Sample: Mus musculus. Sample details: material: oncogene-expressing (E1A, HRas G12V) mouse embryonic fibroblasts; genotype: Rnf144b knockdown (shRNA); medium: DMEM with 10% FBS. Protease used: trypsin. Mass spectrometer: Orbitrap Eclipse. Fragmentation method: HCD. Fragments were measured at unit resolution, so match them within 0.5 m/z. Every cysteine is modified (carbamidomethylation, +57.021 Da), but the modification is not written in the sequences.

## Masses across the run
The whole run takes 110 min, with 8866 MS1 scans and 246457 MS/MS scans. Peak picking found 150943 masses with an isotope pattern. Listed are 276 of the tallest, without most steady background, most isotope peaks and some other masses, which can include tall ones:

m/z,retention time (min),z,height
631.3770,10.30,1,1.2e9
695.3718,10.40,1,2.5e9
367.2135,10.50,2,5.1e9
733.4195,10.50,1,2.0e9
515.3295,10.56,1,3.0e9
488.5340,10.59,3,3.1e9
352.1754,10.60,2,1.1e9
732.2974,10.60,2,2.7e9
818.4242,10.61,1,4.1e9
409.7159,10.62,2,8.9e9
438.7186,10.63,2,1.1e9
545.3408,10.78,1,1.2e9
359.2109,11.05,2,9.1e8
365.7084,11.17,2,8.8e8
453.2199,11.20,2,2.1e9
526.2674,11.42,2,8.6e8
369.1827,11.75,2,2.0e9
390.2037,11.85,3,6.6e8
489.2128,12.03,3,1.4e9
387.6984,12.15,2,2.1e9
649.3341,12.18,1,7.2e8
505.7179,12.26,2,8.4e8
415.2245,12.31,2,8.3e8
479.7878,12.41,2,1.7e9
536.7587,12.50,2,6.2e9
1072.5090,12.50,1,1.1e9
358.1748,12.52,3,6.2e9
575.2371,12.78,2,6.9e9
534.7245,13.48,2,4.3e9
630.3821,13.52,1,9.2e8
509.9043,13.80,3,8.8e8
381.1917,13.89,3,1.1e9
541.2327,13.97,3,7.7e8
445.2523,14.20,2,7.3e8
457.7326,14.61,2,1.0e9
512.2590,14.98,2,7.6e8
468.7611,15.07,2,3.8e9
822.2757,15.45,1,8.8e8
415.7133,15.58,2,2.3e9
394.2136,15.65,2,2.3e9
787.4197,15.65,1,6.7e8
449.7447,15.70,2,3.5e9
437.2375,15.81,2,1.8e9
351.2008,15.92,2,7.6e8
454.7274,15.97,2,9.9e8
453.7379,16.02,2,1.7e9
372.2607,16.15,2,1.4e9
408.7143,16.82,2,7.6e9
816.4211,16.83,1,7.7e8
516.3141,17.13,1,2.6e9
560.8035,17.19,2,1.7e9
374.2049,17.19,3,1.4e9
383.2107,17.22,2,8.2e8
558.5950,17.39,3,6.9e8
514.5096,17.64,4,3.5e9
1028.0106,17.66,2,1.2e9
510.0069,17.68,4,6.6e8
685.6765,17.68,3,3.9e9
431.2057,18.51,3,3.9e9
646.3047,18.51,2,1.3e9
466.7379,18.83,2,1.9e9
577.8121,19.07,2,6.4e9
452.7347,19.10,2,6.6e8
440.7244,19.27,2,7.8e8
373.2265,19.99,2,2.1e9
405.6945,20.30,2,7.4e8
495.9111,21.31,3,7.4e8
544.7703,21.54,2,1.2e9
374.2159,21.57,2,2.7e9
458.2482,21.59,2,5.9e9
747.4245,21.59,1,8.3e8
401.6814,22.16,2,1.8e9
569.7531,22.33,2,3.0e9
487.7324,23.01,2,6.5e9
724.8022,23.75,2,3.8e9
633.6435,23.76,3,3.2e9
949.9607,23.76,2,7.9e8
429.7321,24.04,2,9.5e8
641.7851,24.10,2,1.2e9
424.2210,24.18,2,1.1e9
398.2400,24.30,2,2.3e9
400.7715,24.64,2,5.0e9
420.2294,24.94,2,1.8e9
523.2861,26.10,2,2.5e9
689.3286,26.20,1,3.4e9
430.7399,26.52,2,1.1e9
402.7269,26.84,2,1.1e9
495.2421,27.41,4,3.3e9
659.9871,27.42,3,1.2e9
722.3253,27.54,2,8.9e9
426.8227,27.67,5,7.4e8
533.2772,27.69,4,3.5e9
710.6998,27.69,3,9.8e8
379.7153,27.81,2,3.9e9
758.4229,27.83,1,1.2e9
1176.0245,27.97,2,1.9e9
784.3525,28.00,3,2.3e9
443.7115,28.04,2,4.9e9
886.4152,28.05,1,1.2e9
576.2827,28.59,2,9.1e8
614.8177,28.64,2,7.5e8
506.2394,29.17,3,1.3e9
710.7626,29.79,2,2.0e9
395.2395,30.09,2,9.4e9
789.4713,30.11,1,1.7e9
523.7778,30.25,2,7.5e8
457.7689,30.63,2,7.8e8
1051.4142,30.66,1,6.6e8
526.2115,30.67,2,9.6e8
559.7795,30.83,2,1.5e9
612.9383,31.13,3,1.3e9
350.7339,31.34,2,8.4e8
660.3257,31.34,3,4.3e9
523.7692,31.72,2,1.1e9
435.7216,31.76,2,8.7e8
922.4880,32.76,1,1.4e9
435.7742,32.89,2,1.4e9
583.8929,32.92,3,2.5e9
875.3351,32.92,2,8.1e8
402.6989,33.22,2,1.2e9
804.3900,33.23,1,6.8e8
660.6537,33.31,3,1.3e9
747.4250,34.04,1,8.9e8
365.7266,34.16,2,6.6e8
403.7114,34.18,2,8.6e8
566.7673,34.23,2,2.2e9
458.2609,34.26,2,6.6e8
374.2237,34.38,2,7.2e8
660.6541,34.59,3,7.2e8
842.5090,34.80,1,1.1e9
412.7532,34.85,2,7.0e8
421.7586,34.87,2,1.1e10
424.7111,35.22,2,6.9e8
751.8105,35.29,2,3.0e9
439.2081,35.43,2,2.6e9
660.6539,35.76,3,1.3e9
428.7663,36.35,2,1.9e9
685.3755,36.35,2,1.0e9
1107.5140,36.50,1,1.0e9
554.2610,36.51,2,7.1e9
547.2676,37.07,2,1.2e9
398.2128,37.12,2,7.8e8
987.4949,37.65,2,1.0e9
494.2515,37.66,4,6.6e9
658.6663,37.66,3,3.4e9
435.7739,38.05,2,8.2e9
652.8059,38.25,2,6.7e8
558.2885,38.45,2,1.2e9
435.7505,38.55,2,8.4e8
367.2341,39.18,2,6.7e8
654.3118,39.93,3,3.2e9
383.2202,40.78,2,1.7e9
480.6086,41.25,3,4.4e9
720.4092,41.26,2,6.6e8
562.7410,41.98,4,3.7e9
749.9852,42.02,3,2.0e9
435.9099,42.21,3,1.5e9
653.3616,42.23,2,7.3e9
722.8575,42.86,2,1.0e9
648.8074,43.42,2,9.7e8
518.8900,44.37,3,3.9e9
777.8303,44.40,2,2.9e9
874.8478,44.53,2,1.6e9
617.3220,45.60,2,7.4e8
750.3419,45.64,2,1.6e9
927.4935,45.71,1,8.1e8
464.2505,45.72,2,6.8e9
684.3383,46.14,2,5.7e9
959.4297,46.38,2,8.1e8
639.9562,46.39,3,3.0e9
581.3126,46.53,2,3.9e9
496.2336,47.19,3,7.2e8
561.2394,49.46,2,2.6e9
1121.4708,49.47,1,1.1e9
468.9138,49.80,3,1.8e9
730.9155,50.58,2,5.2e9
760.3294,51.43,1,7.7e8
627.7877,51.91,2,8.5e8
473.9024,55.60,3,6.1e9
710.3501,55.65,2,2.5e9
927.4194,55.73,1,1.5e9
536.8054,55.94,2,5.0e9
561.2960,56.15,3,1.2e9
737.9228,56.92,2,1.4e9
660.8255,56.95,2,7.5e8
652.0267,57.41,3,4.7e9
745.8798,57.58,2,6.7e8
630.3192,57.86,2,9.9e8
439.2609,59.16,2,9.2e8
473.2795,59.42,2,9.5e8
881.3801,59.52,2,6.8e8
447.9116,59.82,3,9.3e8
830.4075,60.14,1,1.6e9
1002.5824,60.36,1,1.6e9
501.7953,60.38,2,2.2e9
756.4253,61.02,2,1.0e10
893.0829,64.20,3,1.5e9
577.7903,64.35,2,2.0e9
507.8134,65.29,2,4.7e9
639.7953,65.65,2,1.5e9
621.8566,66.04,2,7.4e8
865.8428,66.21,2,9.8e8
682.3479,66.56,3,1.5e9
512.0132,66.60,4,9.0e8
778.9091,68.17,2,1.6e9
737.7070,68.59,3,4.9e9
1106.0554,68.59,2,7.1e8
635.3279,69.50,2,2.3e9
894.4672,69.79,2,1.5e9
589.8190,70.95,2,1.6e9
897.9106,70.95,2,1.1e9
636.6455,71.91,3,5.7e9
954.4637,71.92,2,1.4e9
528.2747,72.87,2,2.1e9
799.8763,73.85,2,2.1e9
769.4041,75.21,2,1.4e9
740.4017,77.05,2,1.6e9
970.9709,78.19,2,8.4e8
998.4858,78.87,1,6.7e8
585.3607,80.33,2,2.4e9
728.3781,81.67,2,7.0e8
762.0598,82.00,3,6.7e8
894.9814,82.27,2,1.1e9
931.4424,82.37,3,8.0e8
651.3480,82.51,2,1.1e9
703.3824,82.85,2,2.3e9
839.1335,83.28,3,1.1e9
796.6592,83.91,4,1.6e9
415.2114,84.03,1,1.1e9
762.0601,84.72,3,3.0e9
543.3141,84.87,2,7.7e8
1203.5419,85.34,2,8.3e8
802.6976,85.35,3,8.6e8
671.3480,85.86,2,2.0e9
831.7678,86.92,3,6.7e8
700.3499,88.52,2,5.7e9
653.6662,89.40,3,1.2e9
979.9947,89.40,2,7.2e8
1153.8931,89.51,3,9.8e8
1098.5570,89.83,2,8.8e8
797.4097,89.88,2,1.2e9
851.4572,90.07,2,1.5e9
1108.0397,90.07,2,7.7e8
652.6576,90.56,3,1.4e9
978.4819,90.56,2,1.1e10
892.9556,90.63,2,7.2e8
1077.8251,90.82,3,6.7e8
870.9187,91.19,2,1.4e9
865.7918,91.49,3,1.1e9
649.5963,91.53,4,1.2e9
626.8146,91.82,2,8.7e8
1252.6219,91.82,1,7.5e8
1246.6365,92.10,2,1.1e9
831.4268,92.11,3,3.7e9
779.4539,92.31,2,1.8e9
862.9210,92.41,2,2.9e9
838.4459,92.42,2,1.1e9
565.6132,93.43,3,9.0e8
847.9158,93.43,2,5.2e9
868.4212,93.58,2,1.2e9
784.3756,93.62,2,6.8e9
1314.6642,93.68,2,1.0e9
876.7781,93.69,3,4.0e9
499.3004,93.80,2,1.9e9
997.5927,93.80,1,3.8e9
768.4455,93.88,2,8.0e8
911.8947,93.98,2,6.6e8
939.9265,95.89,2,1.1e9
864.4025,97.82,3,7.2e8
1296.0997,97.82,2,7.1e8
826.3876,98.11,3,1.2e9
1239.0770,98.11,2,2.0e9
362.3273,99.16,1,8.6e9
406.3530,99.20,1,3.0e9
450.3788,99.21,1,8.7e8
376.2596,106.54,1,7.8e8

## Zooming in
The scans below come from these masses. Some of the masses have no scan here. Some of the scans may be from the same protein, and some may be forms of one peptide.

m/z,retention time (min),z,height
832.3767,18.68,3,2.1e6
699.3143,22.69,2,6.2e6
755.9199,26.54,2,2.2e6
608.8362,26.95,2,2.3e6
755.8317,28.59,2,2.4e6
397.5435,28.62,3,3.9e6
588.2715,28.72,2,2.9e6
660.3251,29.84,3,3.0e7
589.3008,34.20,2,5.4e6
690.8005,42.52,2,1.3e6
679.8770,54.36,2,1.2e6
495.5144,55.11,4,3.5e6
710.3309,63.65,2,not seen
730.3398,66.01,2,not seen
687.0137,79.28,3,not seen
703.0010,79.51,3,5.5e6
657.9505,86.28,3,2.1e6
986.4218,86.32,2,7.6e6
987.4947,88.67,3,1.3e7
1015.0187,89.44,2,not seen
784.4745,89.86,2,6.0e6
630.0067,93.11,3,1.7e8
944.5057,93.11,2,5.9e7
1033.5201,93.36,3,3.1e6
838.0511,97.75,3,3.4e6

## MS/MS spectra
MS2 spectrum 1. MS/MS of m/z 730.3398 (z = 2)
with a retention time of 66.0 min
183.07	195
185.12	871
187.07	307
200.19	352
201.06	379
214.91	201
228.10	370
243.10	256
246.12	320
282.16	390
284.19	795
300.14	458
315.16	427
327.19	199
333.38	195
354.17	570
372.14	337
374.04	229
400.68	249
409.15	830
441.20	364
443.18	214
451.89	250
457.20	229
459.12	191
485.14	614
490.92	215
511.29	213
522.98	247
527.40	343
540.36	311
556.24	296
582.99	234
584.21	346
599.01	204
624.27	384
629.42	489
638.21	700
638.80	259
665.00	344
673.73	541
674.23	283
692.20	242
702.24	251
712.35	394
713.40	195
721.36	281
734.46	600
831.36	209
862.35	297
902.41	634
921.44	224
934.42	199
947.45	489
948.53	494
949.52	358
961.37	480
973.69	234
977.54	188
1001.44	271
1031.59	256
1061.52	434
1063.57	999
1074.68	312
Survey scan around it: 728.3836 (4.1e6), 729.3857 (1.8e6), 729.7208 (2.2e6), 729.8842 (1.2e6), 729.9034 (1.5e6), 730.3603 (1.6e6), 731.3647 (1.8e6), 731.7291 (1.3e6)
Candidate: [-17.0265]-QFLSVAEDTSDHK (confidence 0.95)
From: HEAT repeat-containing protein 6 (Heatr6, Q6P1G0)
Explained peaks: 284.19 -> y2 | 702.24 -> y6 | 831.36 -> y7 | 902.41 -> y8 | 451.89 -> y8^2 | 1001.44 -> y9 | 372.14 -> b3 | 459.12 -> b4 | 629.42 -> b6 | 1061.52 -> b10 | 354.17 -> b3-18 | 441.20 -> b4-18 | 540.36 -> b5-18 | 721.36 -> precursor-18^2

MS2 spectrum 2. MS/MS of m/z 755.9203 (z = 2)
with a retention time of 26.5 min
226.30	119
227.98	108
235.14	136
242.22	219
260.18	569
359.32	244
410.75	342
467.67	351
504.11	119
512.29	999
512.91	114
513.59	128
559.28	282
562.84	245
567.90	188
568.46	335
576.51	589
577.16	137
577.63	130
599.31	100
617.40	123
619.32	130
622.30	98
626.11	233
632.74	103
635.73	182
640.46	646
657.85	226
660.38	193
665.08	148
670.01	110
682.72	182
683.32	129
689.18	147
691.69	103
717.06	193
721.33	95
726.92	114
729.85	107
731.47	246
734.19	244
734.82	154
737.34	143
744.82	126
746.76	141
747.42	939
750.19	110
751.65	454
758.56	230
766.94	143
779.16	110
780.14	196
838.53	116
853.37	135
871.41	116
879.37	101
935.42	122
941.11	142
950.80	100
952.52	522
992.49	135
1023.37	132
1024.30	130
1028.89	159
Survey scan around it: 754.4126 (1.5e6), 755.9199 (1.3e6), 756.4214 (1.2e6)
Candidate: RALGQNPTNAEVLK (confidence 0.99)
From: Myosin light polypeptide 6 (Myl6, Q60605) (or a close relative)
Explained peaks: 260.18 -> y2 | 359.32 -> y3 | 559.28 -> y5 | 871.41 -> y8 | 640.46 -> b6 | 737.34 -> b7 | 838.53 -> b8 | 952.52 -> b9 | 512.29 -> b10^2 | 242.22 -> y2-18 | 622.30 -> b6-18

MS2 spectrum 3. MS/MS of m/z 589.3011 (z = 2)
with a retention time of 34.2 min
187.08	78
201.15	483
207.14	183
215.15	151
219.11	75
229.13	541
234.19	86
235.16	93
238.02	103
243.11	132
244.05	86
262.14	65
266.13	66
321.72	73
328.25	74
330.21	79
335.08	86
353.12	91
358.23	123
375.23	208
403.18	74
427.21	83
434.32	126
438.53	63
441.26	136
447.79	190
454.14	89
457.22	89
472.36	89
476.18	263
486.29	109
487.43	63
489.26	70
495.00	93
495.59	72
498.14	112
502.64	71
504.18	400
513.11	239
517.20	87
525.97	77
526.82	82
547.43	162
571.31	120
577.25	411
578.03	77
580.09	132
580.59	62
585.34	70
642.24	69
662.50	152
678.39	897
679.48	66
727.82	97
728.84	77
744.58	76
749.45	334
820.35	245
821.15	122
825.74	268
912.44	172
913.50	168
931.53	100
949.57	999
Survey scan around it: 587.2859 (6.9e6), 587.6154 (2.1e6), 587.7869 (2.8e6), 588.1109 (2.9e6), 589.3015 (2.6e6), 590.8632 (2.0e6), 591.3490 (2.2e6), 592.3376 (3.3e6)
Candidate: VEEASDLSISK (confidence 0.99)
From: Kinesin-like protein KIF11 (Kif11, Q6P9P6)
Explained peaks: 234.19 -> y2 | 434.32 -> y4 | 547.43 -> y5 | 662.50 -> y6 | 749.45 -> y7 | 375.23 -> y7^2 | 949.57 -> y9 | 229.13 -> b2 | 358.23 -> b3 | 931.53 -> y9-18 | 201.15 -> a2 | 580.59 -> precursor-18^2

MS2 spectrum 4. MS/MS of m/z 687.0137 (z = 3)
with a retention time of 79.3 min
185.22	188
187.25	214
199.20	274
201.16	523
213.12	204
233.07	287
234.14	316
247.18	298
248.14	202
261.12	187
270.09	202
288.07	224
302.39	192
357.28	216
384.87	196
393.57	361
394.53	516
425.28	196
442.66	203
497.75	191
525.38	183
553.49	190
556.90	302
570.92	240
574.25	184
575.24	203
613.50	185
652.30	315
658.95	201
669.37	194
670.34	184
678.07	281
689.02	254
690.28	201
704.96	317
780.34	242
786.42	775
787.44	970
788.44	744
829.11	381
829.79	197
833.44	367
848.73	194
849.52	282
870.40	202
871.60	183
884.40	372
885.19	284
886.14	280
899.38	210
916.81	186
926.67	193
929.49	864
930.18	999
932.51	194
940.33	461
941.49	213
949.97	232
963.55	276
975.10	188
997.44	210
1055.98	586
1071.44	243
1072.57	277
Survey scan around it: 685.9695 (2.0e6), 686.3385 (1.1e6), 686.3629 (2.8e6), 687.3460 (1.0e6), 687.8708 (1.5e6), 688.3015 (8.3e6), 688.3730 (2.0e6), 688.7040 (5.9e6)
Candidate: GHTECVEALVNQGASIFVK (confidence 0.90)
From: Serine/threonine-protein phosphatase 6 regulatory ankyrin repeat subunit B (Ankrd44, B2RXR6)
Explained peaks: 393.57 -> y3 | 849.52 -> y8 | 963.55 -> y9 | 425.28 -> b4 | 213.12 -> b4^2 | 884.40 -> b8 | 442.66 -> b8^2 | 997.44 -> b9

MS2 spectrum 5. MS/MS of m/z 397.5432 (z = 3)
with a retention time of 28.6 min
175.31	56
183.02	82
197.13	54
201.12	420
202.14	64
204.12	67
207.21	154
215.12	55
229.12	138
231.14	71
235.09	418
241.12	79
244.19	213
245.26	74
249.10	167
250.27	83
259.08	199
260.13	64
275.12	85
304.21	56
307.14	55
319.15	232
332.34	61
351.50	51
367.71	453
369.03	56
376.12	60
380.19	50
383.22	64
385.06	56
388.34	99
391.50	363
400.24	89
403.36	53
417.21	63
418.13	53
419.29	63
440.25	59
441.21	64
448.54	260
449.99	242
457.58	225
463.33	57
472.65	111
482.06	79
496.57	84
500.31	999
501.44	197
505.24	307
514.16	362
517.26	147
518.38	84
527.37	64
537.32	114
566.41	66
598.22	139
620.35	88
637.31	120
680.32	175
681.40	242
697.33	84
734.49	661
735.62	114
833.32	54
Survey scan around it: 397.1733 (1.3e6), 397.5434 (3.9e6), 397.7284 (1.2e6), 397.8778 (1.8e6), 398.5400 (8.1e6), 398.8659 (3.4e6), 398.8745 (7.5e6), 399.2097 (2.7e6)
Candidate: VEEVPHPLDR (confidence 0.99)
From: Protein mono-ADP-ribosyltransferase PARP3 (Parp3, Q3ULW8)
Explained peaks: 175.31 -> y1 | 403.36 -> y3 | 500.31 -> y4 | 637.31 -> y5 | 319.15 -> y5^2 | 734.49 -> y6 | 367.71 -> y6^2 | 417.21 -> y7^2 | 229.12 -> b2 | 201.12 -> a2 | 391.50 -> precursor-18^3 | 501.44 -> y4+i | 735.62 -> y6+i

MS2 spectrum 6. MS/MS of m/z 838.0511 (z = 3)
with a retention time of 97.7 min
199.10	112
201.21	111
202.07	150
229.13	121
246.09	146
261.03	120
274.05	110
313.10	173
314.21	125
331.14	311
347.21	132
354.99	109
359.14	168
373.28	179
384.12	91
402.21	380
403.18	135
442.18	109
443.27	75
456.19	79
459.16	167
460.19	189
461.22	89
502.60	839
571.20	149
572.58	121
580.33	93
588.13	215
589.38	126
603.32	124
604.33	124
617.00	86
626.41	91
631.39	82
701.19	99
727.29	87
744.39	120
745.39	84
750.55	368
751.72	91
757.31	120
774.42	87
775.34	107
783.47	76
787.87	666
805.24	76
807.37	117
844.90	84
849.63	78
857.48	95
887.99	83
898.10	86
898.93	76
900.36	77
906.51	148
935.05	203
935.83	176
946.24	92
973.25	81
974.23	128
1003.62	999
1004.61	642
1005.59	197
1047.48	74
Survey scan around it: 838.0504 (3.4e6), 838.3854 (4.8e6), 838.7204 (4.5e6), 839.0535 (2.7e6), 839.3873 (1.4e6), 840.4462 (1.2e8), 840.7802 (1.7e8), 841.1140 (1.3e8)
Candidate: [+42.0106]-SSNAGEWCLMESDPGVFTELIK (confidence 0.99)
From: Ubiquitin carboxyl-terminal hydrolase isozyme L5 (Uchl5, Q9WUP7)
Explained peaks: 373.28 -> y3 | 750.55 -> y6 | 849.63 -> y7 | 906.51 -> y8 | 1003.62 -> y9 | 502.60 -> y9^2 | 331.14 -> b3 | 402.21 -> b4 | 459.16 -> b5 | 774.42 -> b7 | 1047.48 -> b9 | 199.10 -> b2-18 | 313.10 -> b3-18 | 384.12 -> b4-18 | 442.18 -> b5-17 | 571.20 -> b6-17 | 757.31 -> b7-17 | 603.32 -> y5 or y11^2 | 403.18 -> b4+i | 751.72 -> y6+i | 1004.61 -> y9+i

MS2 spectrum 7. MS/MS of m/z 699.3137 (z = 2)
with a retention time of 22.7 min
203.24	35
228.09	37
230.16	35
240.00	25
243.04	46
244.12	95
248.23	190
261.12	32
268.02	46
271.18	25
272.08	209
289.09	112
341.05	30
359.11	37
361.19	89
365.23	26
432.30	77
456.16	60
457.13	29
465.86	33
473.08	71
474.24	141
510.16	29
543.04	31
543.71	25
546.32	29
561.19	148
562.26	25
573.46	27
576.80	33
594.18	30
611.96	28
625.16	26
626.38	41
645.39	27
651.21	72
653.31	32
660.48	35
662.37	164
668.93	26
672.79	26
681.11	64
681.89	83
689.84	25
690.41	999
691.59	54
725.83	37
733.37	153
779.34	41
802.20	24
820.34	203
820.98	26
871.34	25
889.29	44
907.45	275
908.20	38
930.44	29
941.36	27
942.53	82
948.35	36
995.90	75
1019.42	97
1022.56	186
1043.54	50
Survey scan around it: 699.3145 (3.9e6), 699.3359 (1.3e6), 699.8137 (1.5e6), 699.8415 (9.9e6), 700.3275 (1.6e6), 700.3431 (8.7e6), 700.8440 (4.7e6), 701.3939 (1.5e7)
Candidate: QCSDSSATEALTK (confidence 0.99)
From: Stalled ribosome sensor GCN1 (Gcn1, E9PVA8)
Explained peaks: 248.23 -> y2 | 361.19 -> y3 | 432.30 -> y4 | 662.37 -> y6 | 733.37 -> y7 | 820.34 -> y8 | 907.45 -> y9 | 1022.56 -> y10 | 289.09 -> b2 | 230.16 -> y2-18 | 645.39 -> y6-17 | 272.08 -> b2-17 | 359.11 -> b3-17 | 473.08 -> b4-18 | 474.24 -> b4-17 | 561.19 -> b5-17 | 948.35 -> b9-18 | 1019.42 -> b10-18 | 261.12 -> a2 | 690.41 -> precursor-18^2 | 562.26 -> b5-17+i

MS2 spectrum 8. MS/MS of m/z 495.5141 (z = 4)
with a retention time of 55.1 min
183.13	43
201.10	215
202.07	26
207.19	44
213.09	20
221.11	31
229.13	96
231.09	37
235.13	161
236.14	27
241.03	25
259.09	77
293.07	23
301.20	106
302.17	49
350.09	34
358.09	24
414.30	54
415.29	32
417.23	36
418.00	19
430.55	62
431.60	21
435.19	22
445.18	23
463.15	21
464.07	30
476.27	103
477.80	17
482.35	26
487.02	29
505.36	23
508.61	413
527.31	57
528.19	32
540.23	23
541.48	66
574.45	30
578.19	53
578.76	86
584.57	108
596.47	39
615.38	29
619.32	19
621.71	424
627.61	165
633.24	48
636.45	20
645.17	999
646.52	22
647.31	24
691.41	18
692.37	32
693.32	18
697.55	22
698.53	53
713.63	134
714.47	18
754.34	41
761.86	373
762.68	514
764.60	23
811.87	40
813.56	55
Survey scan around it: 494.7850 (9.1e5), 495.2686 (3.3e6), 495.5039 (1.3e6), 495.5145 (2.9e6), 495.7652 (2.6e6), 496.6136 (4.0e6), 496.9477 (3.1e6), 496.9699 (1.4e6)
Compared with scan 5, this peptide measures about 788.42 Da heavier. Shared peaks include scan 5's b2. Shifted by that mass, divided by the ion's charge: scan 5's y5^2 to 713.63 (y11^2 here), y6^2 to 761.86 (y12^2 here).
Candidate: VEEVPHPLDRDYQLLR (confidence 0.99)
From: Protein mono-ADP-ribosyltransferase PARP3 (Parp3, Q3ULW8)
Explained peaks: 692.37 -> y5 | 645.17 -> y10^2 | 713.63 -> y11^2 | 476.27 -> y11^3 | 761.86 -> y12^2 | 584.57 -> y14^3 | 627.61 -> y15^3 | 229.13 -> b2 | 358.09 -> b3 | 201.10 -> a2 or y3^2 | 508.61 -> b9^2 or y12^3 | 693.32 -> y5+i

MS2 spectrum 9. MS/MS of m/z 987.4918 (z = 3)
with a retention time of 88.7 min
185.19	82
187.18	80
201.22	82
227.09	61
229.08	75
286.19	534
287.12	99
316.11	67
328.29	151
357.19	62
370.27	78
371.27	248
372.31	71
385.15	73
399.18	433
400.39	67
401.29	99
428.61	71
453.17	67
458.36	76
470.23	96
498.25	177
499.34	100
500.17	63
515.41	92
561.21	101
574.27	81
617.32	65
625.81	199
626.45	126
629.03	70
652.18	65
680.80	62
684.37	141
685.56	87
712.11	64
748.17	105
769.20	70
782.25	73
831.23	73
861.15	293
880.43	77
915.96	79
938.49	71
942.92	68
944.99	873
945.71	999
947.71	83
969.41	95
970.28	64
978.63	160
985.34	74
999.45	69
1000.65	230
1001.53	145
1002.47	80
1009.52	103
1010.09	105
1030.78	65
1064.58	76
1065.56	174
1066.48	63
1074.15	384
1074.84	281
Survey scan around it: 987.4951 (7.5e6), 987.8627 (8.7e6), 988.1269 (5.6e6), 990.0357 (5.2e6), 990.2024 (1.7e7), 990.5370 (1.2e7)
Candidate: AVDLVWEEEPAPEEDEPLLLQRPER picked at isotope +1 (confidence 0.90)
From: U3 small nucleolar RNA-associated protein 14 homolog A (Utp14a, Q640M1)
Explained peaks: 401.29 -> y3 | 201.22 -> y3^2 | 625.81 -> y10^2 | 748.17 -> y12^2 | 861.15 -> y14^2 | 574.27 -> y14^3 | 944.99 -> y16^2 | 1009.52 -> y17^2 | 1074.15 -> y18^2 | 286.19 -> b3 | 399.18 -> b4 | 498.25 -> b5 | 684.37 -> b6 | 1000.65 -> y17-18^2 | 371.27 -> a4

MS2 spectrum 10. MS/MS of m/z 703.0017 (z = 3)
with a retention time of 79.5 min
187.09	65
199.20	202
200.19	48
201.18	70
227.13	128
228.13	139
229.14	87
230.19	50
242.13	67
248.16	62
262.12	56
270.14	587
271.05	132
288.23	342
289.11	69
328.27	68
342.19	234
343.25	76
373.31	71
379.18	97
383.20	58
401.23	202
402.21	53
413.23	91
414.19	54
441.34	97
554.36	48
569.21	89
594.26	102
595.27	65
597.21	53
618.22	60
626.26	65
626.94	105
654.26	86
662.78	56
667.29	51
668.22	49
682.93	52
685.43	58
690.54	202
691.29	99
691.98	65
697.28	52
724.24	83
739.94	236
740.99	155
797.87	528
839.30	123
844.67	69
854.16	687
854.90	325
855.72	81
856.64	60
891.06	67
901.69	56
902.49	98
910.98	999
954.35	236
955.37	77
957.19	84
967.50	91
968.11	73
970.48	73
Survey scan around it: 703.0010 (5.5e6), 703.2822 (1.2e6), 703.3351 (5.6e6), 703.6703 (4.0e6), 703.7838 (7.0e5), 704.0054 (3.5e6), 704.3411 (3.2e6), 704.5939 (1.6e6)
Candidate: none found

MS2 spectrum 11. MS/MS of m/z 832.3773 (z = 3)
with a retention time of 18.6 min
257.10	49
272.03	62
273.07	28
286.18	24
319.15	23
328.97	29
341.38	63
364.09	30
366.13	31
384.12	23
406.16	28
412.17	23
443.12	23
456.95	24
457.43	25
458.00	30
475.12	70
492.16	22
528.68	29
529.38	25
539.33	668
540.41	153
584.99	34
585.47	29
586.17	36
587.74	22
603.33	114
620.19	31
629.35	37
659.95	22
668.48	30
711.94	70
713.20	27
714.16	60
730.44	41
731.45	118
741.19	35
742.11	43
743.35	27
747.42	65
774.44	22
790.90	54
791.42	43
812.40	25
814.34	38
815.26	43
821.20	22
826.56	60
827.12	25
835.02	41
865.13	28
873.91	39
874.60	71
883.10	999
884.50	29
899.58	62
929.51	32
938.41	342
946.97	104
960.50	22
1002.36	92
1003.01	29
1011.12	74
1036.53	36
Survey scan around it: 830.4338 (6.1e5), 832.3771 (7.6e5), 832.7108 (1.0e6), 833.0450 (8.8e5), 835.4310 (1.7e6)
Candidate: SDSGQQQPSSAGNQSHSASDPGPIR (confidence 0.90)
From: Transformation/transcription domain-associated protein (Trrap, Q80YV3)
Explained peaks: 539.33 -> y5 | 812.40 -> y8 | 899.58 -> y9 | 1036.53 -> y10 | 747.42 -> y15^2 | 883.10 -> y18^2 | 946.97 -> y19^2 | 1011.12 -> y20^2 | 603.33 -> b6 | 731.45 -> b7 | 1002.36 -> b10 | 938.41 -> y19-18^2 or y19-17^2 | 540.41 -> y5+i

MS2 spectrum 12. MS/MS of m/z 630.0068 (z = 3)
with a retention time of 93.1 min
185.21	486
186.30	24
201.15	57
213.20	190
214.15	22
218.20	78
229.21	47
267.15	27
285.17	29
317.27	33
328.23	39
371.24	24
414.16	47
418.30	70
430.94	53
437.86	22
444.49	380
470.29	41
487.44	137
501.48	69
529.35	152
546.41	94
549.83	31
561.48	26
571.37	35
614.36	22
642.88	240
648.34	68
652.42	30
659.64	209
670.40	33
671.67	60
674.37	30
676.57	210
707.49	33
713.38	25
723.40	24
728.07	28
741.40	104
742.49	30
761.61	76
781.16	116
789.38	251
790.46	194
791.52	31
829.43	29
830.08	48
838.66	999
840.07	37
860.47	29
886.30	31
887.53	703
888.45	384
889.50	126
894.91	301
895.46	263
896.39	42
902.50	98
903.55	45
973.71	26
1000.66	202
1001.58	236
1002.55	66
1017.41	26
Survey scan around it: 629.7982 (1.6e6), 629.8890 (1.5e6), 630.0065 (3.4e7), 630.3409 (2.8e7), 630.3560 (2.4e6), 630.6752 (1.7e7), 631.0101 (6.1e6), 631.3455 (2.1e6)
Candidate: VLDFEHFLPMLQTVAK (confidence 0.99)
From: Myosin light polypeptide 6 (Myl6, Q60605)
Explained peaks: 218.20 -> y2 | 317.27 -> y3 | 418.30 -> y4 | 546.41 -> y5 | 659.64 -> y6 | 790.46 -> y7 | 887.53 -> y8 | 444.49 -> y8^2 | 1000.66 -> y9 | 642.88 -> y11^2 | 707.49 -> y12^2 | 781.16 -> y13^2 | 838.66 -> y14^2 | 894.91 -> y15^2 | 213.20 -> b2 | 328.23 -> b3 | 741.40 -> b6 | 371.24 -> b6^2 | 1001.58 -> b8 | 549.83 -> b9^2 | 201.15 -> y2-17 | 529.35 -> y5-17 | 723.40 -> b6-18 | 185.21 -> a2 | 860.47 -> a7 | 742.49 -> b6+i | 791.52 -> y7+i | 1002.55 -> b8+i

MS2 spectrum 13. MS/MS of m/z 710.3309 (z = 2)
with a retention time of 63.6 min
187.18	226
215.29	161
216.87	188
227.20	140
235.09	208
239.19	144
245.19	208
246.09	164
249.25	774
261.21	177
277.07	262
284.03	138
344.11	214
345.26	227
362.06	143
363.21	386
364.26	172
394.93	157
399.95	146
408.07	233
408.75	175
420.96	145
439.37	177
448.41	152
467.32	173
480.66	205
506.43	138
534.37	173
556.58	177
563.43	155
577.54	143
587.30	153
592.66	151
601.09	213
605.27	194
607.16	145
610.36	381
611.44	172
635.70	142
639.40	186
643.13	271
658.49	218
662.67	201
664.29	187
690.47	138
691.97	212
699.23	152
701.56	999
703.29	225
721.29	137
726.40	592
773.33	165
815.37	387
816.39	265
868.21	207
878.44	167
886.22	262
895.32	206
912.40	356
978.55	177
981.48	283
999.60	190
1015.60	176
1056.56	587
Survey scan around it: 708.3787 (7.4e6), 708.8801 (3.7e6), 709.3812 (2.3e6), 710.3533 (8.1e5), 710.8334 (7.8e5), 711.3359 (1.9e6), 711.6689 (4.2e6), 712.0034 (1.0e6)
Candidate: YLSGSWSEFSTR (confidence 0.99)
From: Telomerase Cajal body protein 1 (Wrap53, Q8VC51)
Explained peaks: 363.21 -> y3 | 639.40 -> y5 | 726.40 -> y6 | 912.40 -> y7 | 999.60 -> y8 | 1056.56 -> y9 | 277.07 -> b2 | 981.48 -> y8-18 | 249.25 -> a2 | 701.56 -> precursor-18^2

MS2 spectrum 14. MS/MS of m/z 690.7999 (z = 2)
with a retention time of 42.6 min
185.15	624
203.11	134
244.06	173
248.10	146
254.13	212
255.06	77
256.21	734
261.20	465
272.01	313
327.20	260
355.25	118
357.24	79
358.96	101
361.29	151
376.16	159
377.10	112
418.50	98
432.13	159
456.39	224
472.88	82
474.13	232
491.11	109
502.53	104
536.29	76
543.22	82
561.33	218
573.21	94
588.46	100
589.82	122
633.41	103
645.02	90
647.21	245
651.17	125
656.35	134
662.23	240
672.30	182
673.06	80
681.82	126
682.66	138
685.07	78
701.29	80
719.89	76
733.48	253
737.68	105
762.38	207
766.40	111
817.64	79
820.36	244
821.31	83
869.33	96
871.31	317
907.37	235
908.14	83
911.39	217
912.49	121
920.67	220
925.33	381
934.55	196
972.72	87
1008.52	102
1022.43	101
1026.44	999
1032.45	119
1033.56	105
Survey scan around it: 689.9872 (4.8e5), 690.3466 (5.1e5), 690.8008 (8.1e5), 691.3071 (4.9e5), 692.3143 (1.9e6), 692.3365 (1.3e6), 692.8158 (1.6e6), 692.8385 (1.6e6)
Relative to scan 7, this peptide measures about 17.03 Da lighter. Recurring here: that scan's y2, y3, y4, y6, y7, y9 and y10. Shifted by that mass: that scan's b2 to 272.01.
Candidate: [-17.0265]-QCSDSSATEALTK (confidence 0.99)
From: Stalled ribosome sensor GCN1 (Gcn1, E9PVA8)
Explained peaks: 248.10 -> y2 | 361.29 -> y3 | 432.13 -> y4 | 561.33 -> y5 | 662.23 -> y6 | 733.48 -> y7 | 907.37 -> y9 | 1022.43 -> y10 | 272.01 -> b2 | 358.96 -> b3 | 474.13 -> b4 | 254.13 -> b2-18 | 701.29 -> b7-18 | 244.06 -> a2 | 543.22 -> b5-18 or y5-18 | 820.36 -> y8 or b8 | 681.82 -> precursor-18^2

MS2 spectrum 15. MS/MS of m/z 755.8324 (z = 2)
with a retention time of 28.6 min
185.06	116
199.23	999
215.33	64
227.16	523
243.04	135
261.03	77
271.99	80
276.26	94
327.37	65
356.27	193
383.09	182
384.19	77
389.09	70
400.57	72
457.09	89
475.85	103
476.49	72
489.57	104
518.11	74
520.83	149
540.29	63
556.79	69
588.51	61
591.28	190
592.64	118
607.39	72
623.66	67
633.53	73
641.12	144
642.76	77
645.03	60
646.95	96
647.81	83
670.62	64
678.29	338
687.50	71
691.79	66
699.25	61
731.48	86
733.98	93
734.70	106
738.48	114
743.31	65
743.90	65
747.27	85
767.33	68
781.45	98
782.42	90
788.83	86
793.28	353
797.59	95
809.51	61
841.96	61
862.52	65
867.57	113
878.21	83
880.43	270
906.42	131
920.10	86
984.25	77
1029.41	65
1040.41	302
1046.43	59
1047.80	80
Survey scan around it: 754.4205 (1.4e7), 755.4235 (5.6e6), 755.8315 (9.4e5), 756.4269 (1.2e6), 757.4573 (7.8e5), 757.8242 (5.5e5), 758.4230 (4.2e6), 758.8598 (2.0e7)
Candidate: IIEDCSN[+0.9840]SDETVK (confidence 0.98)
From: Ubiquitin carboxyl-terminal hydrolase 9X (Usp9x, P70398)
Explained peaks: 591.28 -> y5 | 678.29 -> y6 | 793.28 -> y7 | 880.43 -> y8 | 1040.41 -> y9 | 520.83 -> y9^2 | 642.76 -> y11^2 | 699.25 -> y12^2 | 227.16 -> b2 | 356.27 -> b3 | 199.23 -> a2

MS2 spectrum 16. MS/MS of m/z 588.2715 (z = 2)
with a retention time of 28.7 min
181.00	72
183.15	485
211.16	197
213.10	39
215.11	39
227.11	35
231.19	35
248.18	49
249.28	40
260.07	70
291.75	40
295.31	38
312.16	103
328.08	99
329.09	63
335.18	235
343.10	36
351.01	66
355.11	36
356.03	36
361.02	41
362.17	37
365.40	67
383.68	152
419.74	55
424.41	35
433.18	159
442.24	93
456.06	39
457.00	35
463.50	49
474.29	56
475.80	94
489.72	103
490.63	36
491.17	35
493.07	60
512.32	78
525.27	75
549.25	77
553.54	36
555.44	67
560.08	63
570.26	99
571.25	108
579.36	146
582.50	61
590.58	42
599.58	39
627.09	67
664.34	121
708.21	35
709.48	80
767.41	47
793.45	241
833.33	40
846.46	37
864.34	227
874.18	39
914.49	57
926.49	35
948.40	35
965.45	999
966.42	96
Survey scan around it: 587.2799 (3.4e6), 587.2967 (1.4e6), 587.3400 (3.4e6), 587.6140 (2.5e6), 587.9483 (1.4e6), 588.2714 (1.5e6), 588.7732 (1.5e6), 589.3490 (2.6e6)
Candidate: PITAEDVDCR (confidence 0.99)
From: U3 small nucleolar RNA-associated protein 14 homolog A (Utp14a, Q640M1)
Explained peaks: 335.18 -> y2 | 549.25 -> y4 | 664.34 -> y5 | 793.45 -> y6 | 864.34 -> y7 | 965.45 -> y8 | 211.16 -> b2 | 312.16 -> b3 | 512.32 -> b5 | 846.46 -> y7-18 | 948.40 -> y8-17 | 183.15 -> a2 | 433.18 -> y3-17 or y7^2 | 579.36 -> precursor-18^2 | 966.42 -> y8+i

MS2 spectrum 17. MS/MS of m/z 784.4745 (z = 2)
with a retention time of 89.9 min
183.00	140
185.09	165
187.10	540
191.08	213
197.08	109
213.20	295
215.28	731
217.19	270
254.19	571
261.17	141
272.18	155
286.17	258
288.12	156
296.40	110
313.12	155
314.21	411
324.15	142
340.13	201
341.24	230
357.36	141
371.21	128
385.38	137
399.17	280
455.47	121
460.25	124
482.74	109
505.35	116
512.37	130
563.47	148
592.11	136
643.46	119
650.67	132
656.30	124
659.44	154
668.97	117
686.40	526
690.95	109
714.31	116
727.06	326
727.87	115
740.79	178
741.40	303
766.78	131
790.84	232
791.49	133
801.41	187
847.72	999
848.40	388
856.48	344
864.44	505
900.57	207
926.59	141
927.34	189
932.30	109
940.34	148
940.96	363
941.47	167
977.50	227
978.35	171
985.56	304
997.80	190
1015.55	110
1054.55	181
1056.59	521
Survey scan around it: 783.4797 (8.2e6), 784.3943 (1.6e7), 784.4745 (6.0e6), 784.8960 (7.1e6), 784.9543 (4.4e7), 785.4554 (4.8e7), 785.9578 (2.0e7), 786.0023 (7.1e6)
Candidate: TIVAPSVVSILNINK (confidence 0.99)
From: Kinesin-like protein KIF11 (Kif11, Q6P9P6)
Explained peaks: 261.17 -> y2 | 714.31 -> y6 | 801.41 -> y7 | 900.57 -> y8 | 215.28 -> b2 | 314.21 -> b3 | 385.38 -> b4 | 197.08 -> b2-18 | 187.10 -> a2 | 286.17 -> a3 | 357.36 -> a4 or y3-17

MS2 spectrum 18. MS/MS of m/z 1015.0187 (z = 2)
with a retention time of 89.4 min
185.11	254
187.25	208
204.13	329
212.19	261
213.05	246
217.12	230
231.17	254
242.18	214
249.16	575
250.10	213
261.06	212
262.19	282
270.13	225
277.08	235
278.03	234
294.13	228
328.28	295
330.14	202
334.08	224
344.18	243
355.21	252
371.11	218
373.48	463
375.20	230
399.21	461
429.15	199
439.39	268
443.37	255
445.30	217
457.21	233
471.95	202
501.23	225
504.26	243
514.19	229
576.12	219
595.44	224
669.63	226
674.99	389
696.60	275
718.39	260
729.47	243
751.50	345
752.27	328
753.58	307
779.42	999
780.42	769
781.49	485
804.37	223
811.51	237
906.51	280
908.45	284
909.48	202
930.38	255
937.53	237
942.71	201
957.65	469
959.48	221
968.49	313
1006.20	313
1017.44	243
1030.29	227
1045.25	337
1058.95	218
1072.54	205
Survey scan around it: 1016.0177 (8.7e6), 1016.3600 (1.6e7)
Candidate: unknown

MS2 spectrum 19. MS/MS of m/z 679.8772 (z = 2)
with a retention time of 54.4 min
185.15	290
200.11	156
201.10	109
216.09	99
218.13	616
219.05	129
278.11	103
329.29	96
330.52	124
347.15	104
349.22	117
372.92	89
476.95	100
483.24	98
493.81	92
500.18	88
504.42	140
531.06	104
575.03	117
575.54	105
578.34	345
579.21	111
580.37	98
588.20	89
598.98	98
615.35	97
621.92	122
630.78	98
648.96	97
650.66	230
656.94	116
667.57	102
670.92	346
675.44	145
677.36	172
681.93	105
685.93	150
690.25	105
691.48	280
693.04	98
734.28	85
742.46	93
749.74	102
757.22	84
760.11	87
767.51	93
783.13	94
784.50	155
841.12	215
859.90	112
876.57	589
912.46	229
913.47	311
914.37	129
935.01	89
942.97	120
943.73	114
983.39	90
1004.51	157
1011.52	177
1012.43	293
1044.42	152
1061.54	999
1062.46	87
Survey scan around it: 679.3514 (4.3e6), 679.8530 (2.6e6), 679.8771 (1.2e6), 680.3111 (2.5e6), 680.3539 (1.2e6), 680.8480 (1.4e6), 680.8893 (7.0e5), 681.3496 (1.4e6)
Candidate: ALIGQGQLTQAMK (confidence 0.99)
From: Signal recognition particle subunit SRP72 (Srp72, F8VQC1)
Explained peaks: 278.11 -> y2 | 349.22 -> y3 | 578.34 -> y5 | 691.48 -> y6 | 876.57 -> y8 | 1004.51 -> y9 | 1061.54 -> y10 | 185.15 -> b2 | 483.24 -> b5 | 670.92 -> precursor-18^2 | 579.21 -> y5+i | 1062.46 -> y10+i

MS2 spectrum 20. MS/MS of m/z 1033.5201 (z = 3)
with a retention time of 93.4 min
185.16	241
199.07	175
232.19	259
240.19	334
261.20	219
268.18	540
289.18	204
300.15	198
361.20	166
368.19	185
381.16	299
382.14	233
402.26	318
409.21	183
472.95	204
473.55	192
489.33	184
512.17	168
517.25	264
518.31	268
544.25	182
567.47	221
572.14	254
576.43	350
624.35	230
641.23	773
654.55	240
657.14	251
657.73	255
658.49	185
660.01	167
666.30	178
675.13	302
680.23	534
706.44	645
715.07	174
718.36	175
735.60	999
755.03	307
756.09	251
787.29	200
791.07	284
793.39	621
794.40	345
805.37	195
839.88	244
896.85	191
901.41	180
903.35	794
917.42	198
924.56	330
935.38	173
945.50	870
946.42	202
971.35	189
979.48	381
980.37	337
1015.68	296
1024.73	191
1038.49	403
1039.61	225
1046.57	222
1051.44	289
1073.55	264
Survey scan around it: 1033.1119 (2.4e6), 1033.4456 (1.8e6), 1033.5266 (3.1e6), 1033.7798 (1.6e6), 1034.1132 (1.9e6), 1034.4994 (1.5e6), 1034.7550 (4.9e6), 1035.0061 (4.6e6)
Candidate: AMFHGLPGLN[+0.9840]IEMPAVLYPTPLPQYDGR (confidence 0.40)
From: HEAT repeat-containing protein 6 (Heatr6, Q6P1G0), if the peptide is right
Explained peaks: 232.19 -> y2 | 735.60 -> y6 | 368.19 -> y6^2 | 945.50 -> y8 | 473.55 -> y8^2 | 1046.57 -> y9 | 917.42 -> y25^3 | 544.25 -> b5 | 924.56 -> b9 | 791.07 -> b15^2 | 718.36 -> y6-17 | 185.16 -> b2-18 | 793.39 -> b8-18 | 794.40 -> b8-18+i | 946.42 -> y8+i

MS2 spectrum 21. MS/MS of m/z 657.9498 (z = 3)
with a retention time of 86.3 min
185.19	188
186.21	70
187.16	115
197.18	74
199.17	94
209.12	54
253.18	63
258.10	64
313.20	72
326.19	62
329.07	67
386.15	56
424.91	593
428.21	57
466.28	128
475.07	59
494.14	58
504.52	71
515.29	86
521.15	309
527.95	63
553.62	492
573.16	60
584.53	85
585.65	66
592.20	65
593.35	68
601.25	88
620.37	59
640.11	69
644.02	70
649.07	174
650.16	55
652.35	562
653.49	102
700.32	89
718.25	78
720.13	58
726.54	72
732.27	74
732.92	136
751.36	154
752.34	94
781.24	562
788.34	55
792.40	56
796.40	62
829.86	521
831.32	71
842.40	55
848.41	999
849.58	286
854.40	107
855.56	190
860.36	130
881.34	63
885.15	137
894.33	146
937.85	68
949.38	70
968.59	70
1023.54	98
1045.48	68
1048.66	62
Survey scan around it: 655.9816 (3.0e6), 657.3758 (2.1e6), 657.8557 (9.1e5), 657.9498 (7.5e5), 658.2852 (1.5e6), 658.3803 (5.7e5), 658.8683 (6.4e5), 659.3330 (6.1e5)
Candidate: AAWGEETDYTPVWCMR (confidence 0.99)
From: Uroporphyrinogen decarboxylase (Urod, P70697)
Explained peaks: 466.28 -> y3 | 652.35 -> y4 | 751.36 -> y5 | 848.41 -> y6 | 424.91 -> y6^2 | 386.15 -> b4 | 515.29 -> b5 | 860.36 -> b8 | 1023.54 -> b9 | 842.40 -> b8-18 | 553.62 -> b10-18^2 | 653.49 -> y4+i | 752.34 -> y5+i | 849.58 -> y6+i

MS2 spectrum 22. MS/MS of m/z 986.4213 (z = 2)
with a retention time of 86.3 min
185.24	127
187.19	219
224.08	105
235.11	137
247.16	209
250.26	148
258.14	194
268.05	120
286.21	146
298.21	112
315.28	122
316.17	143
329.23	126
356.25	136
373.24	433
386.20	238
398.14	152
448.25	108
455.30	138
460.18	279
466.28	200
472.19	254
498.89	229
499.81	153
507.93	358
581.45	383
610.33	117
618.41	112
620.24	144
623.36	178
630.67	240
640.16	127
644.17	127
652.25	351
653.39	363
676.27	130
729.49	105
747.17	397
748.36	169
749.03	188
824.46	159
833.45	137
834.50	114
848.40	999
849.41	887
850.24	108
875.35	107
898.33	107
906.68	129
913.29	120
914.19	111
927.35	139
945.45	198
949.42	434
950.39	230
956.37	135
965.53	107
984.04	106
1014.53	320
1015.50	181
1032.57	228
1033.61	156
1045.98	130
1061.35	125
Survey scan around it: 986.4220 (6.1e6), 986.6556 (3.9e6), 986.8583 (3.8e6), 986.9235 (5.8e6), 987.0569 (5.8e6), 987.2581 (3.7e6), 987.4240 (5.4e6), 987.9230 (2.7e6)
The same neutral mass as scan 21, in a different charge state and at about the same time. Shared peaks include scan 21's b4, y3, y4 and y6.
Candidate: AAWGEETDYTPVWCMR (confidence 0.99)
From: Uroporphyrinogen decarboxylase (Urod, P70697)
Explained peaks: 466.28 -> y3 | 652.25 -> y4 | 848.40 -> y6 | 949.42 -> y7 | 729.49 -> y11^2 | 329.23 -> b3 | 386.20 -> b4 | 644.17 -> b6 | 448.25 -> y3-18 | 950.39 -> y7+i

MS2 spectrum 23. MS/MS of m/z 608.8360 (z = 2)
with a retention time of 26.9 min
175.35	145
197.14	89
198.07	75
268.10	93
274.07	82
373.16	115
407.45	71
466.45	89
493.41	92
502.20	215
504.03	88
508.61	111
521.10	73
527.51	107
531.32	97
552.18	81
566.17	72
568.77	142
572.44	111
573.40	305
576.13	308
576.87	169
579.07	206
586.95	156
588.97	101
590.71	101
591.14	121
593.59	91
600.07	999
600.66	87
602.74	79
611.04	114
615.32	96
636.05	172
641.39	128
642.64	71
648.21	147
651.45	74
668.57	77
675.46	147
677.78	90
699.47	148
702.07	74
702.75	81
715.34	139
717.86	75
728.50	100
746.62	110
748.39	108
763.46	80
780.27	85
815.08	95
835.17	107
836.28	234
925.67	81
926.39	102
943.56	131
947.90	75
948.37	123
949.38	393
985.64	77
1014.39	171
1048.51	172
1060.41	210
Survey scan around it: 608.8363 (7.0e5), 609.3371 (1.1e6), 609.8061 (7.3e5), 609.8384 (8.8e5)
Candidate: RSEELLSQVR (confidence 0.99)
From: Centrosomal protein of 55 kDa (Cep55, Q8BT07)
Explained peaks: 274.07 -> y2 | 715.34 -> y6 | 1060.41 -> y9 | 373.16 -> b3 | 502.20 -> b4 | 615.32 -> b5 | 728.50 -> b6 | 943.56 -> b8 | 926.39 -> b8-17 | 600.07 -> precursor-18^2

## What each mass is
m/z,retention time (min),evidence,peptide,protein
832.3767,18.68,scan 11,SDSGQQQPSSAGNQSHSASDPGPIR,Trrap
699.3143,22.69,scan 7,QCSDSSATEALTK,Gcn1
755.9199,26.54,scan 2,RALGQNPTNAEVLK,Myl6 (or a close relative)
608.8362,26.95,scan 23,RSEELLSQVR,Cep55
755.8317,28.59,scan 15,IIEDCSN[+0.9840]SDETVK,Usp9x
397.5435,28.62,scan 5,VEEVPHPLDR,Parp3
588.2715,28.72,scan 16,PITAEDVDCR,Utp14a
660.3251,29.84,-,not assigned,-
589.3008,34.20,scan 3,VEEASDLSISK,Kif11
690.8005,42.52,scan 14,[-17.0265]-QCSDSSATEALTK,Gcn1
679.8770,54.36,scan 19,ALIGQGQLTQAMK,Srp72
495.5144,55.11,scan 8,VEEVPHPLDRDYQLLR,Parp3
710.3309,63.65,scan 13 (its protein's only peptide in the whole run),YLSGSWSEFSTR,Wrap53 (rests on one peptide)
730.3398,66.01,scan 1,[-17.0265]-QFLSVAEDTSDHK,Heatr6
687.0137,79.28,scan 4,GHTECVEALVNQGASIFVK,Ankrd44
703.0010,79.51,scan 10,not assigned,-
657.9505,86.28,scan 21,AAWGEETDYTPVWCMR,Urod
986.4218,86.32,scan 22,AAWGEETDYTPVWCMR,Urod
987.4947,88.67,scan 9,AVDLVWEEEPAPEEDEPLLLQRPER picked at isotope +1,Utp14a
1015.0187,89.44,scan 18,not assigned,-
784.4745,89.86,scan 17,TIVAPSVVSILNINK,Kif11
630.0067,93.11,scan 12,VLDFEHFLPMLQTVAK,Myl6
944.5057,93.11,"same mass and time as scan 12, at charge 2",VLDFEHFLPMLQTVAK,Myl6
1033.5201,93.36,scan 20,AMFHGLPGLN[+0.9840]IEMPAVLYPTPLPQYDGR (only a guess),"Heatr6, if the peptide is right"
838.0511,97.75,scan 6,[+42.0106]-SSNAGEWCLMESDPGVFTELIK,Uchl5

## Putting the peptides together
- Scans 2 and 12: 2 peptides of Myosin light polypeptide 6 (Myl6, Q60605). These scans cover residues 37-50 and 64-79 of its 151 residues. 1 of the peptides could also come from a close relative.
- Scans 3 and 17: 2 peptides of Kinesin-like protein KIF11 (Kif11, Q6P9P6). These scans cover residues 637-651 and 1031-1041 of its 1052 residues.
- Scans 5 and 8: 2 peptides of Protein mono-ADP-ribosyltransferase PARP3 (Parp3, Q3ULW8). These scans cover residues 308-323 of its 533 residues.
- Scans 9 and 16: 2 peptides of U3 small nucleolar RNA-associated protein 14 homolog A (Utp14a, Q640M1). These scans cover residues 482-506 and 728-737 of its 767 residues.